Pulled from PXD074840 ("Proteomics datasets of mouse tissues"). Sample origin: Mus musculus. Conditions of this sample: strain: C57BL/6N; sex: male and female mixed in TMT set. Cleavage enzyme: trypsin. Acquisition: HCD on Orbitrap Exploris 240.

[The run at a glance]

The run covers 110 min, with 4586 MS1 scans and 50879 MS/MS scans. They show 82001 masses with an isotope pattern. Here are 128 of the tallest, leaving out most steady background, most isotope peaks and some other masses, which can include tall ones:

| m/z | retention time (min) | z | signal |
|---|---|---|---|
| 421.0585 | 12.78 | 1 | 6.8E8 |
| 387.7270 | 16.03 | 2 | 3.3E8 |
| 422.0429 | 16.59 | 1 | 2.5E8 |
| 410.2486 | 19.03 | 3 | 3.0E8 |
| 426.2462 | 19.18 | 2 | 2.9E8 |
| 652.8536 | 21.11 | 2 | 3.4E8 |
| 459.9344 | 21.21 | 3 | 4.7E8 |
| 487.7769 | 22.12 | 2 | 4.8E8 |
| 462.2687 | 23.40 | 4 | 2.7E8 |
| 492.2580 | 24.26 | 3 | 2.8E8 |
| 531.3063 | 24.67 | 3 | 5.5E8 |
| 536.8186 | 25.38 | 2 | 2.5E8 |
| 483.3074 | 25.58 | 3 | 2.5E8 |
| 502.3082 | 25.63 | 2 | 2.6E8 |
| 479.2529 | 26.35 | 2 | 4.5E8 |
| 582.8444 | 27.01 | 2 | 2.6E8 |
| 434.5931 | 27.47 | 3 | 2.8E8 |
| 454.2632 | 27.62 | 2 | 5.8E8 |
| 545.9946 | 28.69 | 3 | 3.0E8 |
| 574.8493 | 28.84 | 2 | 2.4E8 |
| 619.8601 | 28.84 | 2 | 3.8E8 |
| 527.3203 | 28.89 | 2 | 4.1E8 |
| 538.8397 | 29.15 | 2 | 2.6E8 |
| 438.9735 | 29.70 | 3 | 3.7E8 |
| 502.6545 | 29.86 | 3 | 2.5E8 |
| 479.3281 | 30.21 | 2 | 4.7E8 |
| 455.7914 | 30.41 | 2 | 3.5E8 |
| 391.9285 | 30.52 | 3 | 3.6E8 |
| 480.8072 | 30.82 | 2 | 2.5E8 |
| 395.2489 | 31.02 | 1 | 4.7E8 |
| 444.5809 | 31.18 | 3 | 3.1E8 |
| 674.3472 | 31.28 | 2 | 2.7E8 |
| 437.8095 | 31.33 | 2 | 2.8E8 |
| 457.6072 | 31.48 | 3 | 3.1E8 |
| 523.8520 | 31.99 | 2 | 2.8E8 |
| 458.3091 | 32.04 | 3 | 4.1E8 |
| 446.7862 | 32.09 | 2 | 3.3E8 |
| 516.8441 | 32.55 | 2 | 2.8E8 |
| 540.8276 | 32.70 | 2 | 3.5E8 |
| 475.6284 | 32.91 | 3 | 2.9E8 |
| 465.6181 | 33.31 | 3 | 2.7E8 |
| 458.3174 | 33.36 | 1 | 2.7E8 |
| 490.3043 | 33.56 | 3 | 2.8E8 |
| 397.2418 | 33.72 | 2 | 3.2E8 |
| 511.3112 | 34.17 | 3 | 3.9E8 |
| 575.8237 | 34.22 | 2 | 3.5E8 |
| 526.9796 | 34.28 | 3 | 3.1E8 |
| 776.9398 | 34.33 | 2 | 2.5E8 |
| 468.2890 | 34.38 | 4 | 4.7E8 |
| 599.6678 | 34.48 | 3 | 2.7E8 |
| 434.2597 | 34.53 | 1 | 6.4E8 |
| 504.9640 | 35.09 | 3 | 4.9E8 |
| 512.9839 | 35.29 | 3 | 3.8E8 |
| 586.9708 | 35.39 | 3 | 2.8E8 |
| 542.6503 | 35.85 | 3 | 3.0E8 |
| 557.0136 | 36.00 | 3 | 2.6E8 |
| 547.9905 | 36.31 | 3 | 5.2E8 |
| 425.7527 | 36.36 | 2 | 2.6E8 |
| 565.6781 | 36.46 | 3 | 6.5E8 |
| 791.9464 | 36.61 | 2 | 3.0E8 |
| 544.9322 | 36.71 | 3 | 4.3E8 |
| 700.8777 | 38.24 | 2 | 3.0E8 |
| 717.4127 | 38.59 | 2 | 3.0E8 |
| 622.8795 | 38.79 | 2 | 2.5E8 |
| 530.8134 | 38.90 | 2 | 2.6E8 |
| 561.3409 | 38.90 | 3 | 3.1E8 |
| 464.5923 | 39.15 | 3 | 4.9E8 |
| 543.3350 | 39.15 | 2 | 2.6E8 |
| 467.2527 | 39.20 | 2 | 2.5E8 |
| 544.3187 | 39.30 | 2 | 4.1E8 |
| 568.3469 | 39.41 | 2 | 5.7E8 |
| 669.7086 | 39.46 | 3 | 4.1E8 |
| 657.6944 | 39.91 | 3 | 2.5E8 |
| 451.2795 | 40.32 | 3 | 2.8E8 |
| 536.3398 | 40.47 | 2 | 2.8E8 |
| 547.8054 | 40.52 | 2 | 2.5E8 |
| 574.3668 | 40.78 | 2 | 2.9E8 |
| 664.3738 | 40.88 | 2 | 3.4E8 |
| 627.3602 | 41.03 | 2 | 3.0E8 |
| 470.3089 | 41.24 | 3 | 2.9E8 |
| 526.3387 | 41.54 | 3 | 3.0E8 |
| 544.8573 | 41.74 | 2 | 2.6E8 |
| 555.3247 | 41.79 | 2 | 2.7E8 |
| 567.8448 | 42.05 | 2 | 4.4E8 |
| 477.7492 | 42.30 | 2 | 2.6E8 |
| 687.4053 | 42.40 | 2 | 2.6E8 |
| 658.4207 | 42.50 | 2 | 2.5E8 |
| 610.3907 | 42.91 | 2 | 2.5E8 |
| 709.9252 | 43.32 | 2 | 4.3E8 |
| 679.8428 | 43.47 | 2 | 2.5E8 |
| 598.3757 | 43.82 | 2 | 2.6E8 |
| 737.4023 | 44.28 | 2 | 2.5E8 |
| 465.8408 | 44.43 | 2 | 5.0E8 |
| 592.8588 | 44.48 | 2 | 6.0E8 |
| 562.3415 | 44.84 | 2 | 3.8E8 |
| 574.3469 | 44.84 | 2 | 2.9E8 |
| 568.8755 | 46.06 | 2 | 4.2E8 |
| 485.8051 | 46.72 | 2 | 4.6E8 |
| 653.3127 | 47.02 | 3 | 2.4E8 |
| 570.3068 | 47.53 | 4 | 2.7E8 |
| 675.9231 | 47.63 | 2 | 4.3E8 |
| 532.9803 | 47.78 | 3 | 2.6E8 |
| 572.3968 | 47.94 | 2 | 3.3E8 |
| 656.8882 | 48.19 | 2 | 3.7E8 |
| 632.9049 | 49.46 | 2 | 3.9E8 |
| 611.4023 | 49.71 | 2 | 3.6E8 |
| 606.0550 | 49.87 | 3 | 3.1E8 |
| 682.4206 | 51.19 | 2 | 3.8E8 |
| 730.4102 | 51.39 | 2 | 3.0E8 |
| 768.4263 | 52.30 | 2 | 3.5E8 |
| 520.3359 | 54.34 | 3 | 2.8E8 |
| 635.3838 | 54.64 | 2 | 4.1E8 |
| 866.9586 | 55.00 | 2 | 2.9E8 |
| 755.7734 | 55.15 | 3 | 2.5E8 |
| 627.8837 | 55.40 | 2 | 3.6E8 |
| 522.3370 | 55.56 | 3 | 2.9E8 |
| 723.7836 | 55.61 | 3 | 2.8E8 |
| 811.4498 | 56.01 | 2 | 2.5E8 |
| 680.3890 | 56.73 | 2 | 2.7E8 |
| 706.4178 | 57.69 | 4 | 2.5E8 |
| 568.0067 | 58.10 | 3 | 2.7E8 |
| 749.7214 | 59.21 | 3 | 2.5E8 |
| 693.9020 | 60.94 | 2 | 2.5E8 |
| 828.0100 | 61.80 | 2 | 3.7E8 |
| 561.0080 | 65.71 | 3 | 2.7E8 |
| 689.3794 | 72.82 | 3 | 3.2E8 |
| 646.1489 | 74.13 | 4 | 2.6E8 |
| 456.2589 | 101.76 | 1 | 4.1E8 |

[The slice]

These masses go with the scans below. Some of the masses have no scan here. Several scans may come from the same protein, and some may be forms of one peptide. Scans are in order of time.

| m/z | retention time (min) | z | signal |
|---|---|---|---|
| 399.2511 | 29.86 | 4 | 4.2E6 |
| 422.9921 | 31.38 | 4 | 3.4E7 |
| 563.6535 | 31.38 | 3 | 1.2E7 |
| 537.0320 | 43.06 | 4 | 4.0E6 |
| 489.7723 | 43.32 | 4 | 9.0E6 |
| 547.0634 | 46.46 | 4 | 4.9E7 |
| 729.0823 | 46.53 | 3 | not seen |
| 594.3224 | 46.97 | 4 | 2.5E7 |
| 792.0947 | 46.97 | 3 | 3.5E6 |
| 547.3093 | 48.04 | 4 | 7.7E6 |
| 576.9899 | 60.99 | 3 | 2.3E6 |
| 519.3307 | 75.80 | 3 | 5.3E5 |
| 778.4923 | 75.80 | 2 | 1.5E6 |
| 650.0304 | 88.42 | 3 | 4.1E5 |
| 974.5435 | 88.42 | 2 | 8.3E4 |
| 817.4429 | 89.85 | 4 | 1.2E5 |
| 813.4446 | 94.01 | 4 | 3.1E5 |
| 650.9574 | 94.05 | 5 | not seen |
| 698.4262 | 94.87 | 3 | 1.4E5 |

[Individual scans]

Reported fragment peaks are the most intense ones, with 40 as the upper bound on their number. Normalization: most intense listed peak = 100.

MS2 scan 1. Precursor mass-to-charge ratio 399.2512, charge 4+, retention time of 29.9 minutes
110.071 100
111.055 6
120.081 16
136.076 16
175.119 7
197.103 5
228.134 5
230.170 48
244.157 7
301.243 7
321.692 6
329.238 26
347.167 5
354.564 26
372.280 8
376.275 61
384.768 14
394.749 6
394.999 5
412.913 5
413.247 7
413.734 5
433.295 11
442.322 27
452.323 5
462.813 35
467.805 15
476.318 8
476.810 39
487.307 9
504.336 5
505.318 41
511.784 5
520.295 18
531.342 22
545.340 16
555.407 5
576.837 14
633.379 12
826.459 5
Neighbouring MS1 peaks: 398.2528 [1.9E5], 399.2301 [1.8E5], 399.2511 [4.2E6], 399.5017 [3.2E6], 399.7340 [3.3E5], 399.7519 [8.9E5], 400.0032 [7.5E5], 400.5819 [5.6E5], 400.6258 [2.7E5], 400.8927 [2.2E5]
Proposed peptide: [TMT6plex]-VLLGRPSHEK[TMT6plex] (prob. 99%)
Source protein: Iodotyrosine deiodinase 1 (Iyd, Q9DCX8)
Labelled peaks: 110.07: Imm-H, 376.28: y1, 230.17: tag ion, 505.32: y2, 476.81: b7^2, 442.32: b2, 329.24: b1, 520.30: y7^2, 545.34: b8^2, 467.81: b7-H2O^2, 384.77: b5^2, 576.84: y8^2, 633.38: y9^2, 433.30: b6^2, 487.31: y2-H2O, 301.24: a1, 244.16: y2-H2O^2, 321.69: y3^2, 394.75: prec-H2O^4, 555.41: b3, 413.73: y5^2, 826.46: y5, 395.00: prec-H2O^4 isotope, 511.78: y7-NH3^2

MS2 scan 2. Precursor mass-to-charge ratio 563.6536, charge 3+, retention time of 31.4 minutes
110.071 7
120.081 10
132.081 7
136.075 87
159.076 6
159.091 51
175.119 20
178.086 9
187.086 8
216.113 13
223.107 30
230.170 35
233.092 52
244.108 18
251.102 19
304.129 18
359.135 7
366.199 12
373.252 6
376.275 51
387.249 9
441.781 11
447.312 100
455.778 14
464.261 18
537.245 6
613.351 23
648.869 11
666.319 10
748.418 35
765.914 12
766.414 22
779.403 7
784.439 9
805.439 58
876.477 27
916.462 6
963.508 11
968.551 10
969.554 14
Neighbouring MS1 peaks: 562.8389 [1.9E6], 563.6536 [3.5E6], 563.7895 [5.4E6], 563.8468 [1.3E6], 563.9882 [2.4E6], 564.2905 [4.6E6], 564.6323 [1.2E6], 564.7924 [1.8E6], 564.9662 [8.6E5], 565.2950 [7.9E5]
Proposed peptide: [TMT6plex]-K[TMT6plex]GEHLSDAFAR (prob. 99%)
Source protein: Glutathione S-transferase theta-1 (Gstt1, Q64471)
Labelled peaks: 230.17: tag ion, 613.35: b7^2, 175.12: y1, 464.26: y4, 455.78: b4^2, 648.87: b8^2, 666.32: y6, 120.08: Imm-F, 387.25: b3^2, 779.40: y7, 110.07: Imm-H, 916.46: y8

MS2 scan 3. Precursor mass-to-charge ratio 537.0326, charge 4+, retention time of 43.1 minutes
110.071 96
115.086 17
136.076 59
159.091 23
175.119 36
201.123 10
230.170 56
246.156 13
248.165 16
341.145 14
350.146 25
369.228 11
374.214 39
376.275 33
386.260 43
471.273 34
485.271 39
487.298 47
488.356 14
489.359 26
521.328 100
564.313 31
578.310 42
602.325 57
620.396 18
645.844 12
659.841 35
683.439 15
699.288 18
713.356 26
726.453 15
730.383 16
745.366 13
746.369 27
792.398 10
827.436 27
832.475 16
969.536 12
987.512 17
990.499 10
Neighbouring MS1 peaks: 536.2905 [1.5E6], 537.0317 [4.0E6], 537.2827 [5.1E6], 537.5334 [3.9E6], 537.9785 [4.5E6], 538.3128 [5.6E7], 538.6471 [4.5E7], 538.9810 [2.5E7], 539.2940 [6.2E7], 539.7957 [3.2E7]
Proposed peptide: YK[TMT6plex]VPDHWYPQDLQAR (prob. 99%)
Source protein: Glutathione S-transferase theta-1 (Gstt1, Q64471)
Labelled peaks: 521.33: b2, 110.07: Imm-H, 136.08: Imm-Y, 602.33: y5, 230.17: tag ion, 487.30: y4, 578.31: b7^2, 374.21: y3, 485.27: b6^2, 175.12: y1, 659.84: b8^2, 827.44: y7, 713.36: y6-NH3, 350.15: internal-PDH, 159.09: Imm-W, 620.40: b3, 699.29: internal-PDHWY, 832.48: b5, 730.38: y6, 341.15: internal-PQD, 246.16: y2, 969.54: b6, 990.50: y8

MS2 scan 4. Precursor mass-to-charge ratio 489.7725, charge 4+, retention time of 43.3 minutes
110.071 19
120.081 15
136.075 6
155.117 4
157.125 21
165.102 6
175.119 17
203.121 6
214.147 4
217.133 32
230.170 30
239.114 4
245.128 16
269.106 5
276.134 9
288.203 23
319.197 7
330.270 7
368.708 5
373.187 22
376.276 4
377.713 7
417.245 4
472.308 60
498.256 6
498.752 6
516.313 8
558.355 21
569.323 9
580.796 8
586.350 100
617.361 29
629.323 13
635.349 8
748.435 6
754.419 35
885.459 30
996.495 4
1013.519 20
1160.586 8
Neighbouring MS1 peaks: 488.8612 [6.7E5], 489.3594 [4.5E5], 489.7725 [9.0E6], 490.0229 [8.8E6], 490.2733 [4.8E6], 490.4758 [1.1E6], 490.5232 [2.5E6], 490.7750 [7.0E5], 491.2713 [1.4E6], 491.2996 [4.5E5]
Proposed peptide: K[TMT6plex]NNIPFQMHTVELR (prob. 98%)
Source protein: Glutathione S-transferase theta-1 (Gstt1, Q64471)
Labelled peaks: 586.35: b3, 472.31: b2, 754.42: y6, 217.13: internal-PF-CO, 230.17: tag ion, 885.46: y7, 617.36: y5, 288.20: y2, 373.19: internal-PFQ, 558.36: a3, 1013.52: y8, 110.07: Imm-H, 175.12: y1, 245.13: internal-PF, 120.08: Imm-F, 629.32: y10^2, 569.32: b3-NH3, 276.13: internal-FQ, 580.80: y9^2, 516.31: y4, 1160.59: y9, 377.71: y6^2, 330.27: a1, 498.75: y8-NH3^2, 498.26: y8-H2O^2, 269.11: internal-MH, 368.71: y6-H2O^2, 417.25: y3, 996.50: y8-NH3, 239.11: internal-HT

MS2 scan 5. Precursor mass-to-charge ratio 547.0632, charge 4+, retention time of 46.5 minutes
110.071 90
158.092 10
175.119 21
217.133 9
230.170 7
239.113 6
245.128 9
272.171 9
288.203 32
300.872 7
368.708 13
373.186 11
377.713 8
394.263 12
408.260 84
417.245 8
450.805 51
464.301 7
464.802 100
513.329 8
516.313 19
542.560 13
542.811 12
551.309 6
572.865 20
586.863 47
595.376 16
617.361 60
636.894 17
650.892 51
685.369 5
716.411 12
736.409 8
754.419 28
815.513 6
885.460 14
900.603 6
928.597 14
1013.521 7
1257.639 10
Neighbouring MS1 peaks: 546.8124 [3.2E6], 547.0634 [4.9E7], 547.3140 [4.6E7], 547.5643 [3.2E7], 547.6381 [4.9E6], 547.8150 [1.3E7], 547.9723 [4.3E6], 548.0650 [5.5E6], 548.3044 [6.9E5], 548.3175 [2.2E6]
Relative to scan 4, this peptide measures about 229.16 Da heavier. Recurring here: that scan's y2, y3, y4, y5, y6, y6^2, y7 and y8. Moved by the same mass: scan 4's b3 to 815.51.
Proposed peptide: [TMT6plex]-K[TMT6plex]NNIPFQMHTVELR (prob. 99%)
Source protein: Glutathione S-transferase theta-1 (Gstt1, Q64471)
Labelled peaks: 464.80: b4^2, 110.07: Imm-H, 408.26: b3^2, 617.36: y5, 650.89: b7^2, 586.86: b6^2, 288.20: y2, 754.42: y6, 175.12: y1, 516.31: y4, 928.60: b4, 885.46: y7, 368.71: y6-H2O^2, 542.56: prec-H2O^4, 542.81: prec-NH3^4, 716.41: b8^2, 373.19: internal-PFQ, 1257.64: y10, 158.09: y1-NH3, 217.13: internal-PF-CO, 245.13: internal-PF, 513.33: b5^2, 377.71: y6^2, 417.25: y3, 736.41: y6-H2O, 230.17: tag ion, 1013.52: y8, 815.51: b3, 900.60: a4, 239.11: internal-HT

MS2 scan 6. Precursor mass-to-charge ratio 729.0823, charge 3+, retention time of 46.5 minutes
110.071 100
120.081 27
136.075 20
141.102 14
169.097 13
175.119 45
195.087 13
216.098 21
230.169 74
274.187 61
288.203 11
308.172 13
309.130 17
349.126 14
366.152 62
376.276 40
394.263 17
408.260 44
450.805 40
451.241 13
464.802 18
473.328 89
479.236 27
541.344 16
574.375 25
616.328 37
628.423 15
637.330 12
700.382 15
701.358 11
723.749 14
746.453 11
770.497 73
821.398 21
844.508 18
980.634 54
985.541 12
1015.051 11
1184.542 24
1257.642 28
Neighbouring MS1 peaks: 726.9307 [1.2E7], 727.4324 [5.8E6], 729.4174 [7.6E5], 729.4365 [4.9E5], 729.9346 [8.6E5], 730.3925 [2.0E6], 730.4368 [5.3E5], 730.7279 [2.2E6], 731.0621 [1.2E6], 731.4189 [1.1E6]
The same neutral mass as scan 5, in a different charge state and at about the same time. Shared peaks include that scan's b3^2, b4^2, y1, y2 and y10.
Proposed peptide: [TMT6plex]-K[TMT6plex]NNIPFQMHTVELR (prob. 90%)
Source protein: Glutathione S-transferase theta-1 (Gstt1, Q64471)
Labelled peaks: 110.07: Imm-H, 230.17: tag ion, 175.12: y1, 408.26: b3^2, 1257.64: y10, 120.08: Imm-F, 464.80: b4^2, 288.20: y2

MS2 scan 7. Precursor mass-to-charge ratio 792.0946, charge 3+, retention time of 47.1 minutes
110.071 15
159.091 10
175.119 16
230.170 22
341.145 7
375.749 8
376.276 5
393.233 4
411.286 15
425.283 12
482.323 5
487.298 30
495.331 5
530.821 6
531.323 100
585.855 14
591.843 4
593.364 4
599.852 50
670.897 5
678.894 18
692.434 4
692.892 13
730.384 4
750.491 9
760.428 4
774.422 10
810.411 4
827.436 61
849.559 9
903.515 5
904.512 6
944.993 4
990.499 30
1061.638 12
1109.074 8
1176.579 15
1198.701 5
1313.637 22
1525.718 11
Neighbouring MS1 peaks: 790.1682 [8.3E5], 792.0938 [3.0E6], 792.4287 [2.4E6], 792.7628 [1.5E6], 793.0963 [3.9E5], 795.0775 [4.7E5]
Compared with scan 3, this peptide measures about 229.16 Da heavier. The peaks in common include that scan's y1, y4, y6, y7 and y8. Shifted by that mass, divided by the ion's charge: that scan's b2 to 750.49, b3 to 849.56, b5 to 1061.64, b6 to 1198.70, b6^2 to 599.85.
Proposed peptide: [TMT6plex]-YK[TMT6plex]VPDHWYPQDLQAR (prob. 99%)
Source protein: Glutathione S-transferase theta-1 (Gstt1, Q64471)
Labelled peaks: 531.32: b5^2, 827.44: y7, 599.85: b6^2, 990.50: y8, 487.30: y4, 1313.64: y10, 230.17: tag ion, 175.12: y1, 1176.58: y9, 110.07: Imm-H, 692.89: b7^2, 425.28: b3^2, 1061.64: b5, 1525.72: y12, 159.09: Imm-W, 774.42: b8^2, 750.49: b2, 849.56: b3, 375.75: b2^2, 341.15: internal-PQD, 1198.70: b6, 810.41: y7-NH3, 730.38: y6, 393.23: b1

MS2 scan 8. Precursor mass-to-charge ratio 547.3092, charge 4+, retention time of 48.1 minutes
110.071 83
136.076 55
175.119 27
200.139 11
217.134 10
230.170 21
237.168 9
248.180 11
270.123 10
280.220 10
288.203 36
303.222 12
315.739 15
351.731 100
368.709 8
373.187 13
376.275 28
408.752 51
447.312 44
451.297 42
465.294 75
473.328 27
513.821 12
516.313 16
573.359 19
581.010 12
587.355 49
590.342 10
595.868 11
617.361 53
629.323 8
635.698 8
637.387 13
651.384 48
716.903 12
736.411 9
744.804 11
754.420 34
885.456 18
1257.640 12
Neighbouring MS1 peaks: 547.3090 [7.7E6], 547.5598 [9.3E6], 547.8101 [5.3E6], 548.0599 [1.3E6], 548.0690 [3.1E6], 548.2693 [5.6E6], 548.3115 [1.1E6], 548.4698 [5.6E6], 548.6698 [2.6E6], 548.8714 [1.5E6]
Compared with scan 6, this peptide measures about 0.98 Da heavier. Recurring here: that scan's y1, y2 and y10. Moved by the same mass, divided by the ion's charge: that scan's b3^2 to 408.75, b4^2 to 465.29.
Proposed peptide: [TMT6plex]-K[TMT6plex]N[Deamidated]NIPFQMHTVELR (prob. 95%)
Source protein: Glutathione S-transferase theta-1 (Gstt1, Q64471)
Labelled peaks: 351.73: b2^2, 110.07: Imm-H, 465.29: b4^2, 617.36: y5, 408.75: b3^2, 587.36: b6^2, 651.38: b7^2, 288.20: y2, 754.42: y6, 175.12: y1, 230.17: tag ion, 885.46: y7, 516.31: y4, 373.19: internal-PFQ, 1257.64: y10, 513.82: b5^2, 716.90: b8^2, 736.41: y6-H2O, 629.32: y10^2, 368.71: y6-H2O^2

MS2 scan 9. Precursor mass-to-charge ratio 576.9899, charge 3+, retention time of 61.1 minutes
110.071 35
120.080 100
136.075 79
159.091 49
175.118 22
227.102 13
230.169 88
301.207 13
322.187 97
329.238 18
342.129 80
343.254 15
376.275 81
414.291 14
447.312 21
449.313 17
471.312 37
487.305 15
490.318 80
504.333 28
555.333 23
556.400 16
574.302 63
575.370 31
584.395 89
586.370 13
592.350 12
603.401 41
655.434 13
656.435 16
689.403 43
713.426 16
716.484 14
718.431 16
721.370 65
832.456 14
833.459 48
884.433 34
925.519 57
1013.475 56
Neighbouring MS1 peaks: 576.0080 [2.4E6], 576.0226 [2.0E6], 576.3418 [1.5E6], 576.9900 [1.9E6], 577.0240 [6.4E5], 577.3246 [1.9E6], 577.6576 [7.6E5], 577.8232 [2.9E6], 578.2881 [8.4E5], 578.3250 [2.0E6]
Proposed peptide: [TMT6plex]-SQEFYELLNK[TMT6plex] (prob. 99%)
Source protein: Iodotyrosine deiodinase 1 (Iyd, Q9DCX8)
Labelled peaks: 120.08: Imm-F, 230.17: tag ion, 376.28: y1, 490.32: y2, 136.08: Imm-Y, 721.37: b4, 574.30: b3, 1013.48: b6, 603.40: y3, 884.43: b5, 716.48: y4, 586.37: y3-NH3

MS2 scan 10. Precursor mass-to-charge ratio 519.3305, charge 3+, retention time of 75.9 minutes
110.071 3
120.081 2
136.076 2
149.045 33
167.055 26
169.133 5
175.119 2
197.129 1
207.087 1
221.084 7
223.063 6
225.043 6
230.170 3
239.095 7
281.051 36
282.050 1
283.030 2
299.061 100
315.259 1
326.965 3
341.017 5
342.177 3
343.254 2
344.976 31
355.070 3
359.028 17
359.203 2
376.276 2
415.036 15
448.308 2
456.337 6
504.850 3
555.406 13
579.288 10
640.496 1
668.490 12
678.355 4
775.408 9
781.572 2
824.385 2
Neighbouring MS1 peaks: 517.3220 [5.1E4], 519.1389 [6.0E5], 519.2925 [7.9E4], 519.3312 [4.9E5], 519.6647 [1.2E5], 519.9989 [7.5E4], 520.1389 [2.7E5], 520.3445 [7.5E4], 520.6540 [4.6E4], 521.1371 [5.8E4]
Proposed peptide: [TMT6plex]-LLVLLPVGYPSR (prob. 99%)
Source protein: Iodotyrosine deiodinase 1 (Iyd, Q9DCX8)
Labelled peaks: 555.41: b3, 668.49: b4, 579.29: y5, 775.41: y7, 456.34: b2, 678.36: y6, 342.18: y3-NH3, 230.17: tag ion, 343.25: b1, 359.20: y3, 781.57: b5, 175.12: y1, 136.08: Imm-Y, 640.50: a4, 315.26: a1

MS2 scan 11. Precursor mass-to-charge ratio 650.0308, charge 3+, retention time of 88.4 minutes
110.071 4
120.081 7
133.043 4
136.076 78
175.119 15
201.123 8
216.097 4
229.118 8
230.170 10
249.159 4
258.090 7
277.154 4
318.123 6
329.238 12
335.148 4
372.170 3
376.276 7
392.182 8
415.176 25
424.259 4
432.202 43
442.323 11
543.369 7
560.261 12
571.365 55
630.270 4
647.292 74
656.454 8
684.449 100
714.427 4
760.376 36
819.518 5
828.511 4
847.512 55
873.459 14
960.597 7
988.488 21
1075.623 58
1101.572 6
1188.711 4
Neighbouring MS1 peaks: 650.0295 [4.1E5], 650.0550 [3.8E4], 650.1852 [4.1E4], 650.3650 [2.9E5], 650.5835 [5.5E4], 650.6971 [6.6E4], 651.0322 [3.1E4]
Proposed peptide: [TMT6plex]-VLELYLDLLSQPC[Carbamidomethyl]R (prob. 99%)
Source protein: Glutathione S-transferase theta-1 (Gstt1, Q64471)
Labelled peaks: 684.45: b4, 136.08: Imm-Y, 647.29: y5, 1075.62: b7, 847.51: b5, 571.37: b3, 432.20: y3, 760.38: y6, 415.18: y3-NH3, 988.49: y8, 175.12: y1, 873.46: y7, 560.26: y4, 329.24: b1, 442.32: b2, 230.17: tag ion, 229.12: internal-LD, 201.12: internal-LS, 392.18: internal-YLD, 656.45: a4, 543.37: a3, 960.60: b6, 258.09: internal-PC[Carbamidomethyl], 318.12: y2-NH3, 1101.57: y9, 819.52: a5, 216.10: internal-SQ, 630.27: y5-NH3, 249.16: internal-LY-CO, 1188.71: b8, 133.04: Imm-C(cam), 277.15: internal-LY, 335.15: y2

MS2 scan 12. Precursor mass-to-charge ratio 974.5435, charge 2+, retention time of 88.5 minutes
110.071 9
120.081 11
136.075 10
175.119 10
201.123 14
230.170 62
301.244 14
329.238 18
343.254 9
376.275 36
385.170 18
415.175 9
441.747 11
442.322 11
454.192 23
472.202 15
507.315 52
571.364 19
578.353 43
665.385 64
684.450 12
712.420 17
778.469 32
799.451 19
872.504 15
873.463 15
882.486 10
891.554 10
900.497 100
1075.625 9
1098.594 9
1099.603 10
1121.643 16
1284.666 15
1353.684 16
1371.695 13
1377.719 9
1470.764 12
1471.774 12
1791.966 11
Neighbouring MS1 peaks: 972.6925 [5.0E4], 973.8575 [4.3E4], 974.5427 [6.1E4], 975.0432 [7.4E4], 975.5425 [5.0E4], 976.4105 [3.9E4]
Same neutral mass as scan 11, at another charge and at about the same time. Shared peaks include scan 11's b1, b2, b3, b4, b7, y1 and y7.
Proposed peptide: [TMT6plex]-VLELYLDLLSQPC[Carbamidomethyl]R (prob. 90%)
Source protein: Glutathione S-transferase theta-1 (Gstt1, Q64471)
Labelled peaks: 230.17: tag ion, 571.36: b3, 329.24: b1, 873.46: y7, 301.24: a1, 684.45: b4, 442.32: b2, 175.12: y1, 136.08: Imm-Y, 1075.63: b7, 415.18: y3-NH3, 1377.72: y11

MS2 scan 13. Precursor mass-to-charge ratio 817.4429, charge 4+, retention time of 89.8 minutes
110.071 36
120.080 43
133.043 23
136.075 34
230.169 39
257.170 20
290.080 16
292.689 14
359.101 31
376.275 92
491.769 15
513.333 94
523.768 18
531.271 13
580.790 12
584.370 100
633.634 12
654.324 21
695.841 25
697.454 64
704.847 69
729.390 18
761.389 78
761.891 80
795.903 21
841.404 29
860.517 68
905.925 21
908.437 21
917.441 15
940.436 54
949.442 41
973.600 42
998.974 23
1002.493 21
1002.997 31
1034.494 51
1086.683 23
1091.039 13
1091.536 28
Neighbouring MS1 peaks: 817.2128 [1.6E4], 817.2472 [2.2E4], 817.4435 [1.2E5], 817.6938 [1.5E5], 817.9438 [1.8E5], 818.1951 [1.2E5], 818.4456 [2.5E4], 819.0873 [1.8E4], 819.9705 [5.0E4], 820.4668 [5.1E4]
Proposed peptide: [TMT6plex]-RVPAM[Oxidation]MDGGFTLC[Carbamidomethyl]ESVAILLYLAHK[TMT6plex] (prob. 50%); [TMT6plex]-RVPAMM[Oxidation]DGGFTLC[Carbamidomethyl]ESVAILLYLAHK[TMT6plex] (prob. 50%)
Source protein: Glutathione S-transferase theta-1 (Gstt1, Q64471)
Labelled peaks, taking the likeliest candidate: 584.37: y3, 513.33: y2, 376.28: y1, 761.89: b12^2 isotope, 761.39: b12^2, 704.85: b11^2, 860.52: y5, 697.45: y4, 940.44: b15-H2O^2, 1034.49: b17^2, 120.08: Imm-F, 973.60: y6, 949.44: b15^2, 230.17: tag ion, 110.07: Imm-H, 136.08: Imm-Y, 841.40: b13^2, 1091.54: b18^2 isotope, 695.84: b11-H2O^2, 998.97: b16^2, 133.04: Imm-C(cam), 1086.68: y7, 654.32: b10^2, 905.93: b14^2, 257.17: y2^2, 523.77: b7^2, 290.08: internal-C[Carbamidomethyl]E, 292.69: y3^2, 1091.04: b18^2, 580.79: b9^2

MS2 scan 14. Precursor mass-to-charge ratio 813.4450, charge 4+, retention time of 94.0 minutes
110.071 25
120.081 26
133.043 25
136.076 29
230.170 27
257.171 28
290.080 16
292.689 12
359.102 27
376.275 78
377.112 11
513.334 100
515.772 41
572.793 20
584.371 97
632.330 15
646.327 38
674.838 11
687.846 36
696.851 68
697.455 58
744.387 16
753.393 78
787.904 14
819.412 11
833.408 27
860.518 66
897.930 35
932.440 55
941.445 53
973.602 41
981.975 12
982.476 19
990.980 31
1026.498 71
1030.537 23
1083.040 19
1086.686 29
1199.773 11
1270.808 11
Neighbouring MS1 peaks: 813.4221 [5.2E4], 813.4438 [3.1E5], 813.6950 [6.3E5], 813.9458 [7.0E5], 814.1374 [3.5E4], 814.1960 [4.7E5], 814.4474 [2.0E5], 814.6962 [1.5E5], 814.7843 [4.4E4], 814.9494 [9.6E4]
Proposed peptide: [TMT6plex]-RVPAMMDGGFTLC[Carbamidomethyl]ESVAILLYLAHK[TMT6plex] (prob. 99%)
Source protein: Glutathione S-transferase theta-1 (Gstt1, Q64471)
Labelled peaks: 513.33: y2, 584.37: y3, 753.39: b12^2, 376.28: y1, 1026.50: b17^2, 696.85: b11^2, 860.52: y5, 697.46: y4, 932.44: b15-H2O^2, 941.45: b15^2, 515.77: b7^2, 973.60: y6, 646.33: b10^2, 687.85: b11-H2O^2, 897.93: b14^2, 990.98: b16^2, 136.08: Imm-Y, 1086.69: y7, 257.17: y2^2, 833.41: b13^2, 230.17: tag ion, 359.10: internal-C[Carbamidomethyl]ES-H2O, 120.08: Imm-F, 133.04: Imm-C(cam), 110.07: Imm-H, 1030.54: b7, 572.79: b9^2, 982.48: b16-H2O^2 isotope, 1083.04: b18^2, 744.39: b12-H2O^2, 290.08: internal-C[Carbamidomethyl]E, 292.69: y3^2, 981.98: b16-H2O^2, 377.11: internal-C[Carbamidomethyl]ES, 1270.81: y9, 1199.77: y8

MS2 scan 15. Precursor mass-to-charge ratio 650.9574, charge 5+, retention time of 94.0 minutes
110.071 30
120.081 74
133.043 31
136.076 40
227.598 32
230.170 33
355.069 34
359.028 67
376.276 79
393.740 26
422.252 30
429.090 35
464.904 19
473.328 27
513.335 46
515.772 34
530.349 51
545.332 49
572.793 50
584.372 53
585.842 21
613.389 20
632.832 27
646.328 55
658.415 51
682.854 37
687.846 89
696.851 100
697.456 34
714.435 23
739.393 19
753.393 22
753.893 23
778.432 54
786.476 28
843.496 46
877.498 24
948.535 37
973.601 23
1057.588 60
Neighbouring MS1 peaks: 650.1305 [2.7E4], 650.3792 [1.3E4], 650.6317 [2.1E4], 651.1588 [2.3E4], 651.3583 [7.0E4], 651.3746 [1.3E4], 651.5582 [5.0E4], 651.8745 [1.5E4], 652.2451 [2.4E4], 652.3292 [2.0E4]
The same neutral mass as scan 14, in a different charge state and at about the same time. The peaks in common include scan 14's b10^2, b11^2, b12^2, y1, y2, y3, y4 and y6.
Proposed peptide: [TMT6plex]-RVPAMMDGGFTLC[Carbamidomethyl]ESVAILLYLAHK[TMT6plex] (prob. 90%)
Source protein: Glutathione S-transferase theta-1 (Gstt1, Q64471)
Labelled peaks: 696.85: b11^2, 687.85: b11-H2O^2, 376.28: y1, 120.08: Imm-F, 646.33: b10^2, 584.37: y3, 572.79: b9^2, 843.50: y5-NH3, 513.34: y2, 136.08: Imm-Y, 515.77: b7^2, 697.46: y4, 230.17: tag ion, 133.04: Imm-C(cam), 110.07: Imm-H, 422.25: y5-NH3^2, 753.89: b12^2 isotope, 973.60: y6, 753.39: b12^2

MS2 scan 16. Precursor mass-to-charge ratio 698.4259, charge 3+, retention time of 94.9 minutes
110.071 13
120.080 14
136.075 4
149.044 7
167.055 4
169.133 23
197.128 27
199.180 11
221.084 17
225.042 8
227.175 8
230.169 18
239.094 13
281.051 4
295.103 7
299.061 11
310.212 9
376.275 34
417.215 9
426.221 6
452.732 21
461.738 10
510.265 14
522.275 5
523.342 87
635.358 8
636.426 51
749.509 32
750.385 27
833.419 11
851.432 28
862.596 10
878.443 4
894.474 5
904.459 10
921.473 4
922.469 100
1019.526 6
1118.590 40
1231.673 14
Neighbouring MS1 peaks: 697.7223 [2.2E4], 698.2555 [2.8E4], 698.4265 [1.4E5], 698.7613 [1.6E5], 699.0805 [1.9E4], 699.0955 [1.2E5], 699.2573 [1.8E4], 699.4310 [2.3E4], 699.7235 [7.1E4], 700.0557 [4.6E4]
Proposed peptide: [TMT6plex]-EYLDTAPVLILIFK[TMT6plex] (prob. 99%)
Source protein: Iodotyrosine deiodinase 1 (Iyd, Q9DCX8)
Labelled peaks: 922.47: b6, 523.34: y2, 636.43: y3, 1118.59: b8, 376.28: y1, 749.51: y4, 851.43: b5, 750.39: b4, 197.13: internal-PV, 169.13: internal-PV-CO, 230.17: tag ion, 1231.67: b9, 120.08: Imm-F, 199.18: internal-LI-CO, 833.42: b5-H2O, 862.60: y5, 904.46: b6-H2O, 310.21: internal-PVL, 635.36: b3, 227.18: internal-LI, 1019.53: b7, 894.47: a6, 522.28: b2, 136.08: Imm-Y

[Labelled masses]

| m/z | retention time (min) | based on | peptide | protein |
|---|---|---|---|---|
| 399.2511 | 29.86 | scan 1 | [TMT6plex]-VLLGRPSHEK[TMT6plex] | Iyd |
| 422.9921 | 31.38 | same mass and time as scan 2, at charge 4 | [TMT6plex]-K[TMT6plex]GEHLSDAFAR | Gstt1 |
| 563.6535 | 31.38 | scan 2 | [TMT6plex]-K[TMT6plex]GEHLSDAFAR | Gstt1 |
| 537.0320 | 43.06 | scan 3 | YK[TMT6plex]VPDHWYPQDLQAR | Gstt1 |
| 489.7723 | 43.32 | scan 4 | K[TMT6plex]NNIPFQMHTVELR | Gstt1 |
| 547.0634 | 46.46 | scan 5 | [TMT6plex]-K[TMT6plex]NNIPFQMHTVELR | Gstt1 |
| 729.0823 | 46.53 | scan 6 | [TMT6plex]-K[TMT6plex]NNIPFQMHTVELR | Gstt1 |
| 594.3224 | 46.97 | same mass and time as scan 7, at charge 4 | [TMT6plex]-YK[TMT6plex]VPDHWYPQDLQAR | Gstt1 |
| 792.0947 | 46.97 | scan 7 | [TMT6plex]-YK[TMT6plex]VPDHWYPQDLQAR | Gstt1 |
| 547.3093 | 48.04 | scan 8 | [TMT6plex]-K[TMT6plex]N[Deamidated]NIPFQMHTVELR | Gstt1 |
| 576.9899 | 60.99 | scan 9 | [TMT6plex]-SQEFYELLNK[TMT6plex] | Iyd |
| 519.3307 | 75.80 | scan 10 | [TMT6plex]-LLVLLPVGYPSR | Iyd |
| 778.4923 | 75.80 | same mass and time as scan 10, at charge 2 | [TMT6plex]-LLVLLPVGYPSR | Iyd |
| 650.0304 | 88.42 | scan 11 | [TMT6plex]-VLELYLDLLSQPC[Carbamidomethyl]R | Gstt1 |
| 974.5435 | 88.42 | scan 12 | [TMT6plex]-VLELYLDLLSQPC[Carbamidomethyl]R | Gstt1 |
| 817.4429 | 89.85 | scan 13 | [TMT6plex]-RVPAM[Oxidation]MDGGFTLC[Carbamidomethyl]ESVAILLYLAHK[TMT6plex] (site uncertain) | Gstt1 |
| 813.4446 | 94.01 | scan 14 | [TMT6plex]-RVPAMMDGGFTLC[Carbamidomethyl]ESVAILLYLAHK[TMT6plex] | Gstt1 |
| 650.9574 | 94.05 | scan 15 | [TMT6plex]-RVPAMMDGGFTLC[Carbamidomethyl]ESVAILLYLAHK[TMT6plex] | Gstt1 |
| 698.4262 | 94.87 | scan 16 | [TMT6plex]-EYLDTAPVLILIFK[TMT6plex] | Iyd |

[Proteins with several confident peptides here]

- Scans 1, 9, 10 and 16: 4 peptides of Iodotyrosine deiodinase 1 (Iyd, Q9DCX8). These scans cover residues 86-95, 179-192 and 245-266 of its 285 residues.
- Scans 2, 3, 4, 5, 6, 7, 8, 11, 12, 13, 14 and 15: 5 peptides of Glutathione S-transferase theta-1 (Gstt1, Q64471). These scans cover residues 2-15, 23-47 and 53-92 of its 240 residues.